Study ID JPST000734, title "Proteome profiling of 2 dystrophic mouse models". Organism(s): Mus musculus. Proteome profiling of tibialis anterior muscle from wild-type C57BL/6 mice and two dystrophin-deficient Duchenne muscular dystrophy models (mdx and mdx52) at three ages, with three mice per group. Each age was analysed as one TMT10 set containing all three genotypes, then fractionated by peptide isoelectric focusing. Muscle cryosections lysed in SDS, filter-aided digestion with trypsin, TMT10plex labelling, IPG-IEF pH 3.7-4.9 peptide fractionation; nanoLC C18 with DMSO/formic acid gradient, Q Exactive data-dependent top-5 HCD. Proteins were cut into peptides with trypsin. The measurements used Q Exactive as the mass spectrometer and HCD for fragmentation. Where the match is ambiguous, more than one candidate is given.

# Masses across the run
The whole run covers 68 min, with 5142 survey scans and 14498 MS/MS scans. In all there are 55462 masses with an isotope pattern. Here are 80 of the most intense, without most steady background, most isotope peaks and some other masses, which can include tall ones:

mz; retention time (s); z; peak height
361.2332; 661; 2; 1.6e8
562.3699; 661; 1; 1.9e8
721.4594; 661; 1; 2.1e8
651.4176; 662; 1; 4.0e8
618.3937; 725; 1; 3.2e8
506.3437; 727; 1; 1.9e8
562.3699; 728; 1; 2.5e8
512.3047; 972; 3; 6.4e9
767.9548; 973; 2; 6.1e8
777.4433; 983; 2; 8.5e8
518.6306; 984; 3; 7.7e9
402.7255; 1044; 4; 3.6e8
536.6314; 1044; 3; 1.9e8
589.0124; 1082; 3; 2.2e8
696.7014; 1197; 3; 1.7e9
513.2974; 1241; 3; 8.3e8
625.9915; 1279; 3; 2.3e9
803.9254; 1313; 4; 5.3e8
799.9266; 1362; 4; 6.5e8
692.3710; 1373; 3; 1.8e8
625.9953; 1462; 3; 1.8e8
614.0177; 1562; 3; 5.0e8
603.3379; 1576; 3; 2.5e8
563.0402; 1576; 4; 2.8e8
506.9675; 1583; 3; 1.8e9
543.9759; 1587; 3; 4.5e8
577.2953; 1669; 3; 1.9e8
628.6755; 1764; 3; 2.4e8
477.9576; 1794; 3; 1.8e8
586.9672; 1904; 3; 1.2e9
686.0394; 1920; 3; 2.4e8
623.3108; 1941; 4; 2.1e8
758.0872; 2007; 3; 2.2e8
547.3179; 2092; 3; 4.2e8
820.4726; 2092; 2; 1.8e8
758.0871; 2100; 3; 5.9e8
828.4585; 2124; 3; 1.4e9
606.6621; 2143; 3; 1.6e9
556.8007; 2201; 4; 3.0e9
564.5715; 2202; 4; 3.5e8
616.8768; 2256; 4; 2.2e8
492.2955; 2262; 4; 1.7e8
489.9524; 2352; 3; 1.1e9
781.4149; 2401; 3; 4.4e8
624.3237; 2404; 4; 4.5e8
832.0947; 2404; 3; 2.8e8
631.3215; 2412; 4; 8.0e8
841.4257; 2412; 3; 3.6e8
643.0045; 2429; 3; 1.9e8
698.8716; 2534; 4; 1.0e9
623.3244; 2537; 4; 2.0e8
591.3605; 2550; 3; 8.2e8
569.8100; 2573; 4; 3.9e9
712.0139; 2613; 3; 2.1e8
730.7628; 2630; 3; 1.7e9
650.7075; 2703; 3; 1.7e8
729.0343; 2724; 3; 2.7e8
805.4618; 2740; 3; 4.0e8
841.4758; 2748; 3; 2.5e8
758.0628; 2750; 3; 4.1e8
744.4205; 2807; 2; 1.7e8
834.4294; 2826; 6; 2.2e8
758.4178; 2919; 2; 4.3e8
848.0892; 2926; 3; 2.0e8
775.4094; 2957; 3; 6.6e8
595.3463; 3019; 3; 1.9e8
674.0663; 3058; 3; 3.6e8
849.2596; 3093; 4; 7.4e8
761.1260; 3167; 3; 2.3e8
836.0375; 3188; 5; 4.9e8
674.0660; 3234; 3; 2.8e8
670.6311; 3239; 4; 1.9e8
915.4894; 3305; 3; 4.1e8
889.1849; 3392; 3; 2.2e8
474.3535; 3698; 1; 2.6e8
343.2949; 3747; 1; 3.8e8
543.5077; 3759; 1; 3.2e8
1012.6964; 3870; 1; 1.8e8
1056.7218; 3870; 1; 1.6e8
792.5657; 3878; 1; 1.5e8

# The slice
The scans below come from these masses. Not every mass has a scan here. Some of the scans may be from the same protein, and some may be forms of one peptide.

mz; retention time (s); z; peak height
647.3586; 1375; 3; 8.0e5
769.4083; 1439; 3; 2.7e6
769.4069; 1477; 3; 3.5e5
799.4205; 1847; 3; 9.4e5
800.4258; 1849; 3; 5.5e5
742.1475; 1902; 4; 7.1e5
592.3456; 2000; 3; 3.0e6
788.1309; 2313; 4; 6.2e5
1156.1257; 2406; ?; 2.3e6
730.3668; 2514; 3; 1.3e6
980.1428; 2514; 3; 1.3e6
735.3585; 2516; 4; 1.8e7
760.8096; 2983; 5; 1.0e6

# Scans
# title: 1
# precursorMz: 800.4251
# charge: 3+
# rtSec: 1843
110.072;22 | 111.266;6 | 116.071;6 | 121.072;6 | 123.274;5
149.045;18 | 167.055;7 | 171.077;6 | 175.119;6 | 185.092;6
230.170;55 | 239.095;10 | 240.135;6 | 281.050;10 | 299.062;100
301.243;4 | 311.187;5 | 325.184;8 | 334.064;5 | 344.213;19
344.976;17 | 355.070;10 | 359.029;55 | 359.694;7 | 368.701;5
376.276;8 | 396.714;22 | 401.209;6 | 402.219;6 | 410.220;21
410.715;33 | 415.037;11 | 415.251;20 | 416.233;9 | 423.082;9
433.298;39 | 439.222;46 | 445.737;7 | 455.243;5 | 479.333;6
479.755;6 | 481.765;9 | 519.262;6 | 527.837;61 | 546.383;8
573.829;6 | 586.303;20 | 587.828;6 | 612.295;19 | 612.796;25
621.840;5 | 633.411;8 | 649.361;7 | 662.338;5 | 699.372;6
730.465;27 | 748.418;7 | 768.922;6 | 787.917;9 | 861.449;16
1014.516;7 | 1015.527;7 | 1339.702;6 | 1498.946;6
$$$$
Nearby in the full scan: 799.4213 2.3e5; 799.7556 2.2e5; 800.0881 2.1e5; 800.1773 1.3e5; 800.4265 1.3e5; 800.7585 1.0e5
Possible identities:
- (+229.16)-NAPHSTAEEGVEGSAPSLGK(+229.16) with an M+3 precursor | near certain, 99%
Protein: Fibroblast growth factor-binding protein 1 (Fgfbp1, O70514)
Fragment annotation: 110.072 [immonium H]; 230.170 [intact tag]; 325.184 [b4++]; 344.213 [b1]; 359.694 [b5-H2O++]; 368.701 [b5++]; 376.276 [y1]; 410.220 [b6-H2O++]; 410.715 [b6-NH3++]; 415.251 [b2]; 433.298 [y2]; 445.737 [b7-H2O++]; 519.262 [b8++]; 546.383 [y3]; 612.295 [b10++]; 612.796 [b10++ 13C]; 633.411 [y4]; 649.361 [b4]; 730.465 [y5]

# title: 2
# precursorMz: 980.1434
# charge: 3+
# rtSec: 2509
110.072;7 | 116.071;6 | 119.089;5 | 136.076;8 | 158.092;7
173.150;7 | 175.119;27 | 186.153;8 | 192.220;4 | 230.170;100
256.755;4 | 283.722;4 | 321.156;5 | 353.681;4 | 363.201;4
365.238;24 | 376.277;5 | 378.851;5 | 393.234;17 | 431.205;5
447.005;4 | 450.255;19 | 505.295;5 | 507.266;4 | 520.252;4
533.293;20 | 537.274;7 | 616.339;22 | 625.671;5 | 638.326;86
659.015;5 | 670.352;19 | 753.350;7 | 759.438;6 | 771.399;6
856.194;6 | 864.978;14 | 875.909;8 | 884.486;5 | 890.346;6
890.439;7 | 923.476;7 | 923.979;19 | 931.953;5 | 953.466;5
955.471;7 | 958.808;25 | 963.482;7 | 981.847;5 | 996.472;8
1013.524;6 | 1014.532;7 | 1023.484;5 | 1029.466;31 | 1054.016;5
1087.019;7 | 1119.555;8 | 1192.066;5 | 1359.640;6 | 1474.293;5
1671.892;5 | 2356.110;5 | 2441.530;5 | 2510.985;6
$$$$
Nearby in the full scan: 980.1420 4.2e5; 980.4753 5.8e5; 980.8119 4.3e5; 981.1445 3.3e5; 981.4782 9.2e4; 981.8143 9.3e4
Possible identities:
- (+229.16)-YGM(+15.99)HTLEISK(+229.16)C(+57.02)DFEDTAQYR | very likely, 90%
Protein: Myomesin-1 (Myom1, Q62234)
Fragment annotation: 110.072 [immonium H]; 136.076 [immonium Y]; 158.092 [y1-NH3]; 175.119 [y1]; 230.170 [intact tag]; 321.156 [y2-NH3]; 365.238 [a1]; 393.234 [b1]; 450.255 [b2]; 520.252 [y4-NH3]; 533.293 [b3-CH4SO]; 537.274 [y4]; 638.326 [y5]; 670.352 [b4-CH4SO]; 753.350 [y6]; 771.399 [b5-CH4SO]; 884.486 [b6-CH4SO]; 958.808 [parent-CH4SO+++]; 1013.524 [b7-CH4SO]; 1014.532 [b7-CH4SO 13C]; 1029.466 [y8]

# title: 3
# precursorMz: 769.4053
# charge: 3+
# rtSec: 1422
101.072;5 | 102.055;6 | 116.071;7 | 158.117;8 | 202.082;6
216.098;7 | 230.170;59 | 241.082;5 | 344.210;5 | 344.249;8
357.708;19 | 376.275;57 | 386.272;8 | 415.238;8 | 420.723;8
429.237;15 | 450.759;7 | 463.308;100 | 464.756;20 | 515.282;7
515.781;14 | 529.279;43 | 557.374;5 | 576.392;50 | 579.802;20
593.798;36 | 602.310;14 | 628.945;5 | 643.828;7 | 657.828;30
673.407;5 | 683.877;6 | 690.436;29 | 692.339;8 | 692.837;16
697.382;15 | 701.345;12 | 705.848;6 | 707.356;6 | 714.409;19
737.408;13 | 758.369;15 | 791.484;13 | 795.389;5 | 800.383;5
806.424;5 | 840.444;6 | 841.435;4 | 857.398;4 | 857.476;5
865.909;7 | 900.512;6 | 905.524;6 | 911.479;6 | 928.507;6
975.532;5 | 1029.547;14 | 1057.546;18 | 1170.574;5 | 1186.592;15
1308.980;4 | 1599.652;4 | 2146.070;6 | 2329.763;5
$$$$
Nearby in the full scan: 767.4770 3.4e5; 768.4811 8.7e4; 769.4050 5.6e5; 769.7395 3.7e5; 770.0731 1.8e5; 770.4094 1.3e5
Possible identities:
- (+229.16)-RQAEE(+14.02)AEEQSNTNLSK(+229.16) | very likely, 90%
Protein: Myosin-2 (Myh2, G3UW82)
Fragment annotation: 101.072 [immonium Q]; 102.055 [immonium E]; 202.082 [internal SN]; 216.098 [internal QS]; 230.170 [intact tag]; 357.708 [b4++]; 376.275 [y1]; 386.272 [b1]; 420.723 [b5-NH3++]; 429.237 [b5++]; 463.308 [y2]; 464.756 [b6++]; 529.279 [b7++]; 557.374 [a3]; 576.392 [y3]; 593.798 [b8++]; 657.828 [b9++]; 673.407 [y4-NH3]; 690.436 [y4]; 692.339 [b10-H2O++]; 692.837 [b10-NH3++]; 697.382 [b4-NH3]; 701.345 [b10++]; 714.409 [b4]; 758.369 [b11++]; 791.484 [y5]; 800.383 [b12-NH3++]; 840.444 [b5-NH3]; 857.398 [b13-NH3++]; 857.476 [b5]; 865.909 [b13++]; 900.512 [a6]; 905.524 [y6]; 911.479 [b6-NH3]; 928.507 [b6]; 975.532 [y7-NH3]; 1029.547 [a7]; 1057.546 [b7]; 1186.592 [b8]

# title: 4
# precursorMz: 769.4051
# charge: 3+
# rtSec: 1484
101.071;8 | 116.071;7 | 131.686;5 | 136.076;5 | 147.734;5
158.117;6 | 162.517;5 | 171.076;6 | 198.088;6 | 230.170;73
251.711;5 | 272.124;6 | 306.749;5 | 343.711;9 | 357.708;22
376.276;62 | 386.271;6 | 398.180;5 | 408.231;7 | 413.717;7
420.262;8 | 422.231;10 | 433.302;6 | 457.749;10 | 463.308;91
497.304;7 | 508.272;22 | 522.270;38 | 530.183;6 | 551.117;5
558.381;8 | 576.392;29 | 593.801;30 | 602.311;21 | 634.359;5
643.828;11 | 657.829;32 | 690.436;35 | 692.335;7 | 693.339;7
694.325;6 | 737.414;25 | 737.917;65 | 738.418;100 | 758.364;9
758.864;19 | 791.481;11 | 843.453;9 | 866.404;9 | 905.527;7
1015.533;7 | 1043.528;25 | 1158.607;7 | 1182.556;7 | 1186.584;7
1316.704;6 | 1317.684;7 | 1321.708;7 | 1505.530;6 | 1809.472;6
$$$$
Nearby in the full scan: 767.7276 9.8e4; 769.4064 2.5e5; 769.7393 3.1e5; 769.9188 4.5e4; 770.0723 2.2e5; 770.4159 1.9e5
Same precursor as scan 3. A modification may sit on another residue here, which would move the fragments between the two sites. The peaks in common include scan 3's b9++, b11++, y1, y2, y3, y4, y5 and y6.
Possible identities:
- (+229.16)-RQAEEAEE(+14.02)QSNTNLSK(+229.16) | very likely, 90%
Protein: Myosin-2 (Myh2, G3UW82)
Fragment annotation: 101.071 [immonium Q]; 230.170 [intact tag]; 272.124 [internal E(+14.02)Q]; 357.708 [b4++]; 376.276 [y1]; 386.271 [b1]; 413.717 [b5-NH3++]; 422.231 [b5++]; 457.749 [b6++]; 463.308 [y2]; 497.304 [b2-NH3]; 522.270 [b7++]; 558.381 [y3-H2O]; 576.392 [y3]; 593.801 [b8++]; 657.829 [b9++]; 690.436 [y4]; 692.335 [b10-H2O++]; 758.364 [b11++]; 791.481 [y5]; 843.453 [b5]; 905.527 [y6]; 1015.533 [a7]; 1043.528 [b7]; 1186.584 [b8]

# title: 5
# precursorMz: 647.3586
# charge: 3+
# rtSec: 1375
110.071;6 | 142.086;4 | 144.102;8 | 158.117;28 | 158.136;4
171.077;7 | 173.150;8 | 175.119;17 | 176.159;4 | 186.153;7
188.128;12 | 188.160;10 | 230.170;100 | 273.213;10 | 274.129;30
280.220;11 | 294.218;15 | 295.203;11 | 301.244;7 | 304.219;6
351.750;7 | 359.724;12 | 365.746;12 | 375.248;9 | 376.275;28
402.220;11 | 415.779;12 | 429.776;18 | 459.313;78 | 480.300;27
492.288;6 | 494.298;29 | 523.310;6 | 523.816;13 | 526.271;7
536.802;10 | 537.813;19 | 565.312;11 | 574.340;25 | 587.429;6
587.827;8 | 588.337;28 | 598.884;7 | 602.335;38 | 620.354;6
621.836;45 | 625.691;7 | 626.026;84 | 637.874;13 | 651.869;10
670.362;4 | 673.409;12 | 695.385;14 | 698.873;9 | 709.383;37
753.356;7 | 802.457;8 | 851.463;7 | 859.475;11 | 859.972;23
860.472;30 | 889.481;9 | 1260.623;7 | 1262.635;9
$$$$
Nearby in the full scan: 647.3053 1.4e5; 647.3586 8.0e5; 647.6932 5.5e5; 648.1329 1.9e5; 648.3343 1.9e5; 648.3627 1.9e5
Possible identities:
- (+229.16)-K(+229.16)E(+14.02)QESEVDM(+15.99)K(+229.16) | very likely, 90%
Protein: NADH dehydrogenase [ubiquinone] iron-sulfur protein 8, mitochondrial (Ndufs8, Q8K3J1)
Fragment annotation: 230.170 [intact tag]; 294.218 [b1++]; 365.746 [b2++]; 376.275 [y1]; 429.776 [b3++]; 459.313 [y2-CH4SO]; 494.298 [b4++]; 523.310 [y2]; 537.813 [b5++]; 574.340 [y3-CH4SO]; 587.429 [b1]; 602.335 [b6++]; 626.026 [parent-CH4SO+++]; 651.869 [b7++]; 673.409 [y4-CH4SO]; 709.383 [b8++]; 889.481 [y6-CH4SO]

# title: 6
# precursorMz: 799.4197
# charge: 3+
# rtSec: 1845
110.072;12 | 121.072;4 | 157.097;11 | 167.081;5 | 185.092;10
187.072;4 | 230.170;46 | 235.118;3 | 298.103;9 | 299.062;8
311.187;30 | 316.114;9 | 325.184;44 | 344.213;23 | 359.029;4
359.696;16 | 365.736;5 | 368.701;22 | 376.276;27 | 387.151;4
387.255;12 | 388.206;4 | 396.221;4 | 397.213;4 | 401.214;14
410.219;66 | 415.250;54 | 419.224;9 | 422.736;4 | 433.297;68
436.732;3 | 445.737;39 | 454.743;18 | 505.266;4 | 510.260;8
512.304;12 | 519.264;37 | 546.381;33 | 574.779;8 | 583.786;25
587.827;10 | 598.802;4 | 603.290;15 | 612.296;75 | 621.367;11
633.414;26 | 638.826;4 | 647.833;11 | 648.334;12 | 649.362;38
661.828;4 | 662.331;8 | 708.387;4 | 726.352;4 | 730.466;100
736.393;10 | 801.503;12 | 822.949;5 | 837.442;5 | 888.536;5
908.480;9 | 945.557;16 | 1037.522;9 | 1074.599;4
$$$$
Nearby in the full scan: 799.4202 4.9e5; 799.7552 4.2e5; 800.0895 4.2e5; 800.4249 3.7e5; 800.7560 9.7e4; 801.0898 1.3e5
Possible identities:
- (+229.16)-NAPHSTAEEGVEGSAPSLGK(+229.16) | near certain, 99%
Protein: Fibroblast growth factor-binding protein 1 (Fgfbp1, O70514)
Fragment annotation: 110.072 [immonium H]; 157.097 [internal GV]; 167.081 [internal PS-H2O]; 185.092 [internal PS]; 187.072 [internal EG]; 230.170 [intact tag]; 235.118 [internal PH]; 298.103 [internal EEG-H2O]; 316.114 [internal EEG]; 325.184 [b4++]; 344.213 [b1]; 359.696 [b5-H2O++]; 365.736 [y5++]; 368.701 [b5++]; 376.276 [y1]; 387.151 [internal AEEG]; 387.255 [a2]; 410.219 [b6-H2O++]; 415.250 [b2]; 419.224 [b6++]; 433.297 [y2]; 445.737 [b7-H2O++]; 454.743 [b7++]; 510.260 [b8-H2O++]; 512.304 [b3]; 519.264 [b8++]; 546.381 [y3]; 574.779 [b9-H2O++]; 583.786 [b9++]; 603.290 [b10-H2O++]; 612.296 [b10++]; 621.367 [a4]; 633.414 [y4]; 649.362 [b4]; 661.828 [b11++]; 726.352 [b12++]; 730.466 [y5]; 736.393 [b5]; 801.503 [y6]; 837.442 [b6]; 888.536 [y7]; 908.480 [b7]; 945.557 [y8]; 1037.522 [b8]; 1074.599 [y9]

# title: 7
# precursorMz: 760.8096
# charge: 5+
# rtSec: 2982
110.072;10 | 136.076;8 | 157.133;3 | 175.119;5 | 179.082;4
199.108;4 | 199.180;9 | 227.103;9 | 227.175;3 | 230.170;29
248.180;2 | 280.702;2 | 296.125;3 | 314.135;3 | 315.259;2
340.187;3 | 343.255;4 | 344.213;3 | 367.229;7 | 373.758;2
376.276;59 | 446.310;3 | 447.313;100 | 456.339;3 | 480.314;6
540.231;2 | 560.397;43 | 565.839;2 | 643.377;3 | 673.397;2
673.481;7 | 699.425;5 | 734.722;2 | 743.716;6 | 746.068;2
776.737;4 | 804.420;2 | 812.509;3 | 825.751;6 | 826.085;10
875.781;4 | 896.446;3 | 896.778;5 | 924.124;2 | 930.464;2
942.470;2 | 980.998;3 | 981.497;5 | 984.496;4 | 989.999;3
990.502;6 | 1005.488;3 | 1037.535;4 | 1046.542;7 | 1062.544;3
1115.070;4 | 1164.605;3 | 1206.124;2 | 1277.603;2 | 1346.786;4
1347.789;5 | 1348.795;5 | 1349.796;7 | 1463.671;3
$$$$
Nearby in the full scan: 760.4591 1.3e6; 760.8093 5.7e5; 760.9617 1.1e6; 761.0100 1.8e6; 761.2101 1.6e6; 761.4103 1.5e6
Possible identities:
- (+229.16)-HLYTEAW(+31.99)DADK(+229.16)ASIHVM(+15.99)PDTPEILLAK(+229.16) | likely, 70%
- (+229.16)-HLYTEAW(+31.99)DADK(+229.16)ASIHVMPDTP(+15.99)EILLAK(+229.16) | long shot, 5%
- (+229.16)-HLYTEAW(+31.99)DADK(+229.16)ASIHVMP(+15.99)DTPEILLAK(+229.16) | long shot, 5%
- something unlisted | long shot, 20%
Protein: Nebulin (Neb, A0A571BF58)
Fragment annotation (best match): 110.072 [immonium H]; 136.076 [immonium Y]; 199.108 [internal TP]; 199.180 [internal IL-CO]; 227.103 [internal PE]; 227.175 [internal IL]; 230.170 [intact tag]; 280.702 [y3++]; 296.125 [internal PDT-H2O]; 314.135 [internal PDT]; 340.187 [internal PEI]; 367.229 [b1]; 376.276 [y1]; 447.313 [y2]; 480.314 [b2]; 540.231 [internal PDTPE]; 560.397 [y3]; 643.377 [b3]; 673.481 [y4]; 743.716 [b15+++]; 776.737 [b16+++]; 825.751 [b17+++]; 826.085 [b17+++ 13C]; 896.446 [b19+++]; 896.778 [b19+++ 13C]; 980.998 [b13-H2O++]; 981.497 [b13-H2O++ 13C]; 989.999 [b13++]; 990.502 [b13++ 13C]; 1005.488 [b22+++]; 1037.535 [b14-H2O++]; 1046.542 [b14++]; 1115.070 [b15++]; 1164.605 [b16++]; 1277.603 [b8]; 1463.671 [b10]

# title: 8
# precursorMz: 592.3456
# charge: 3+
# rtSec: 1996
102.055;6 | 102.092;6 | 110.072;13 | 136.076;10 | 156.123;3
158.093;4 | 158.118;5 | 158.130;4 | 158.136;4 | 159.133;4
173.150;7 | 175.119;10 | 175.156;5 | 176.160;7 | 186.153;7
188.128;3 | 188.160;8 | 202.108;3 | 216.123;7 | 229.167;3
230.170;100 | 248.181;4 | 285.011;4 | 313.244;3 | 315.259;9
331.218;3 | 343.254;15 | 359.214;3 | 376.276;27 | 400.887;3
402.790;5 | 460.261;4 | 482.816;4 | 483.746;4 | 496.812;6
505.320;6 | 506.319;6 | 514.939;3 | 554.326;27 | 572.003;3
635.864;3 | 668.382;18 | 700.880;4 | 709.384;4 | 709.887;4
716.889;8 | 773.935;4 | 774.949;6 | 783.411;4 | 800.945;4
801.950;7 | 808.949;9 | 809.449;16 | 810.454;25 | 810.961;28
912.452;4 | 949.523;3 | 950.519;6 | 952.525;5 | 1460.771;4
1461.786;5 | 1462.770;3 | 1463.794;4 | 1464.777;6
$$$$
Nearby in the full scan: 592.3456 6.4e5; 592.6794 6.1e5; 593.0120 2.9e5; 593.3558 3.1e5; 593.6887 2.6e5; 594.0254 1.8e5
Possible identities:
- (+229.16)-LYK(+229.16)EN(+0.98)YEK(+229.16) | near certain, 99%
Protein: Nebulin (Neb, A0A571BF58)
Fragment annotation: 102.055 [immonium E]; 136.076 [immonium Y]; 230.170 [intact tag]; 315.259 [a1]; 343.254 [b1]; 376.276 [y1]; 496.812 [b4++]; 505.320 [y2]; 506.319 [b2]; 554.326 [b5++]; 635.864 [b6++]; 668.382 [y3]; 716.889 [y7++]; 783.411 [y4]; 912.452 [y5]

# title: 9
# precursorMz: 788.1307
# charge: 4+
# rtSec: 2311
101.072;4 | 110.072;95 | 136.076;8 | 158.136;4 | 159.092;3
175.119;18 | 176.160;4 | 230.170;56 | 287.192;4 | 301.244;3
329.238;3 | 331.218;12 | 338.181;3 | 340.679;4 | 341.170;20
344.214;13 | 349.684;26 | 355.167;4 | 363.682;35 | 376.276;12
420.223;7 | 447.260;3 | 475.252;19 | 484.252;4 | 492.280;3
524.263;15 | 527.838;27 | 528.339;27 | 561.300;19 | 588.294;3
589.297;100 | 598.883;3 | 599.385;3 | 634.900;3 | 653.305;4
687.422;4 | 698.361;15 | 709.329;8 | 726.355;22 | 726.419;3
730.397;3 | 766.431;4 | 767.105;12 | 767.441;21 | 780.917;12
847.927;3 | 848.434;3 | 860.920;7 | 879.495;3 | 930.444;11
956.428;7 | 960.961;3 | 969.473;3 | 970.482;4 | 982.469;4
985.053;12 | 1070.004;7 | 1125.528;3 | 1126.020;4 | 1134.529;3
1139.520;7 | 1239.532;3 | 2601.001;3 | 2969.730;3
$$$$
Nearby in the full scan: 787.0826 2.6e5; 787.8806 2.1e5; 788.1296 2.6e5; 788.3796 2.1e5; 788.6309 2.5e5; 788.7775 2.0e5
Possible identities:
- (+229.16)-NMNHIQSDN(+0.98)EYK(+229.16)QDYREWYR with an M+1 precursor | toss-up, 60%
- (+229.16)-NMNHIQSDNEYK(+229.16)Q(+0.98)DYREWYR with an M+1 precursor | long shot, 25%
- something unlisted | long shot, 15%
Protein: Nebulin (Neb, A0A571BF58)
Fragment annotation (best match): 101.072 [immonium Q]; 110.072 [immonium H]; 136.076 [immonium Y]; 159.092 [immonium W]; 175.119 [y1]; 230.170 [intact tag]; 338.181 [y2]; 344.214 [b1]; 355.167 [b4-NH3++]; 363.682 [b4++]; 420.223 [b5++]; 447.260 [a2]; 475.252 [b2]; 484.252 [b6++]; 524.263 [y3]; 561.300 [a3]; 589.297 [b3]; 653.305 [y4]; 698.361 [a4]; 709.329 [b4-NH3]; 726.355 [b4]

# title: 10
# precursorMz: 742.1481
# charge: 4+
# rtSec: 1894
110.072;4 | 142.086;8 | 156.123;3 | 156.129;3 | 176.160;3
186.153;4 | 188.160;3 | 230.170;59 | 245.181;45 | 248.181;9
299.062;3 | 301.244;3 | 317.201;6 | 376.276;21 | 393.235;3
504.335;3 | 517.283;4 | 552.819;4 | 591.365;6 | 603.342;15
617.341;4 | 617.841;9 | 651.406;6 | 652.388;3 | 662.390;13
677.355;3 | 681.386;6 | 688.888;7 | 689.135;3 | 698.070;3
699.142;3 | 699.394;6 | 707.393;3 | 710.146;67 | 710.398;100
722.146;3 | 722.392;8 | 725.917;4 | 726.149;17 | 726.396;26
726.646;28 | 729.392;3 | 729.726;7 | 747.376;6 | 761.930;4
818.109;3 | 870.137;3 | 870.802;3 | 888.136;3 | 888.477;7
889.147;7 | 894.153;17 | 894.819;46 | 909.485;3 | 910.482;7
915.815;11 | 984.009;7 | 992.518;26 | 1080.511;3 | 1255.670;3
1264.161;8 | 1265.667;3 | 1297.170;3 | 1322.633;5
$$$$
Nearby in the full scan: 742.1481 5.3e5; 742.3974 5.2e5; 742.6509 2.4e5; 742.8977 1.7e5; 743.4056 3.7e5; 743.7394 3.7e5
Possible identities:
- (+229.16)-SAETEK(+229.16)EM(+15.99)ATM(+15.99)K(+229.16)EEFQK(+229.16) | very likely, 90%
Protein: Myosin-2 (Myh2, G3UW82) (or a close relative)
Fragment annotation: 230.170 [intact tag]; 317.201 [b1]; 376.276 [y1]; 504.335 [y2]; 517.283 [b3]; 552.819 [b6++]; 617.341 [b7++]; 651.406 [y3]; 707.393 [y7++]; 726.149 [parent-CH4SO++++]; 726.396 [parent-CH4SO++++ 13C]; 726.646 [parent-CH4SO++++ 13C2]; 729.392 [b13+++]; 747.376 [b5]; 909.485 [y5]

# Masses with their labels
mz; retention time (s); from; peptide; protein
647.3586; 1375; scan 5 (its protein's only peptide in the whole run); (+229.16)-K(+229.16)E(+14.02)QESEVDM(+15.99)K(+229.16); Ndufs8 (rests on one peptide)
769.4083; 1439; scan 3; (+229.16)-RQAEE(+14.02)AEEQSNTNLSK(+229.16); Myh2
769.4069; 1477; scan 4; (+229.16)-RQAEEAEE(+14.02)QSNTNLSK(+229.16); Myh2
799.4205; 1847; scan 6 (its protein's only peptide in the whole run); (+229.16)-NAPHSTAEEGVEGSAPSLGK(+229.16); Fgfbp1 (rests on one peptide)
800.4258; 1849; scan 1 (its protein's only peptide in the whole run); (+229.16)-NAPHSTAEEGVEGSAPSLGK(+229.16) with an M+3 precursor; Fgfbp1 (rests on one peptide)
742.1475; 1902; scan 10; (+229.16)-SAETEK(+229.16)EM(+15.99)ATM(+15.99)K(+229.16)EEFQK(+229.16); Myh2 (or a close relative)
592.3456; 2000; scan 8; (+229.16)-LYK(+229.16)EN(+0.98)YEK(+229.16); Neb
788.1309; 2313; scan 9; (+229.16)-NMNHIQSDN(+0.98)EYK(+229.16)QDYREWYR with an M+1 precursor (uncertain); Neb
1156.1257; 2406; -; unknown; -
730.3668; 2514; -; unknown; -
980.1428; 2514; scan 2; (+229.16)-YGM(+15.99)HTLEISK(+229.16)C(+57.02)DFEDTAQYR; Myom1
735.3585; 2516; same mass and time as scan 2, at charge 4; (+229.16)-YGM(+15.99)HTLEISK(+229.16)C(+57.02)DFEDTAQYR; Myom1
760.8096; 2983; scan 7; (+229.16)-HLYTEAW(+31.99)DADK(+229.16)ASIHVM(+15.99)PDTPEILLAK(+229.16) (site uncertain); Neb

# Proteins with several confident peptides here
- Scans 3, 4 and 10: 2 peptides of Myosin-2 (Myh2, G3UW82). These scans cover residues 849-865 and 1887-1902 of its 1942 residues. 1 of the peptides could also come from a close relative.
- Scans 7, 8 and 9: 3 peptides of Nebulin (Neb, A0A571BF58). These scans cover residues 381-388, 2153-2172 and 3931-3957 of its 7523 residues.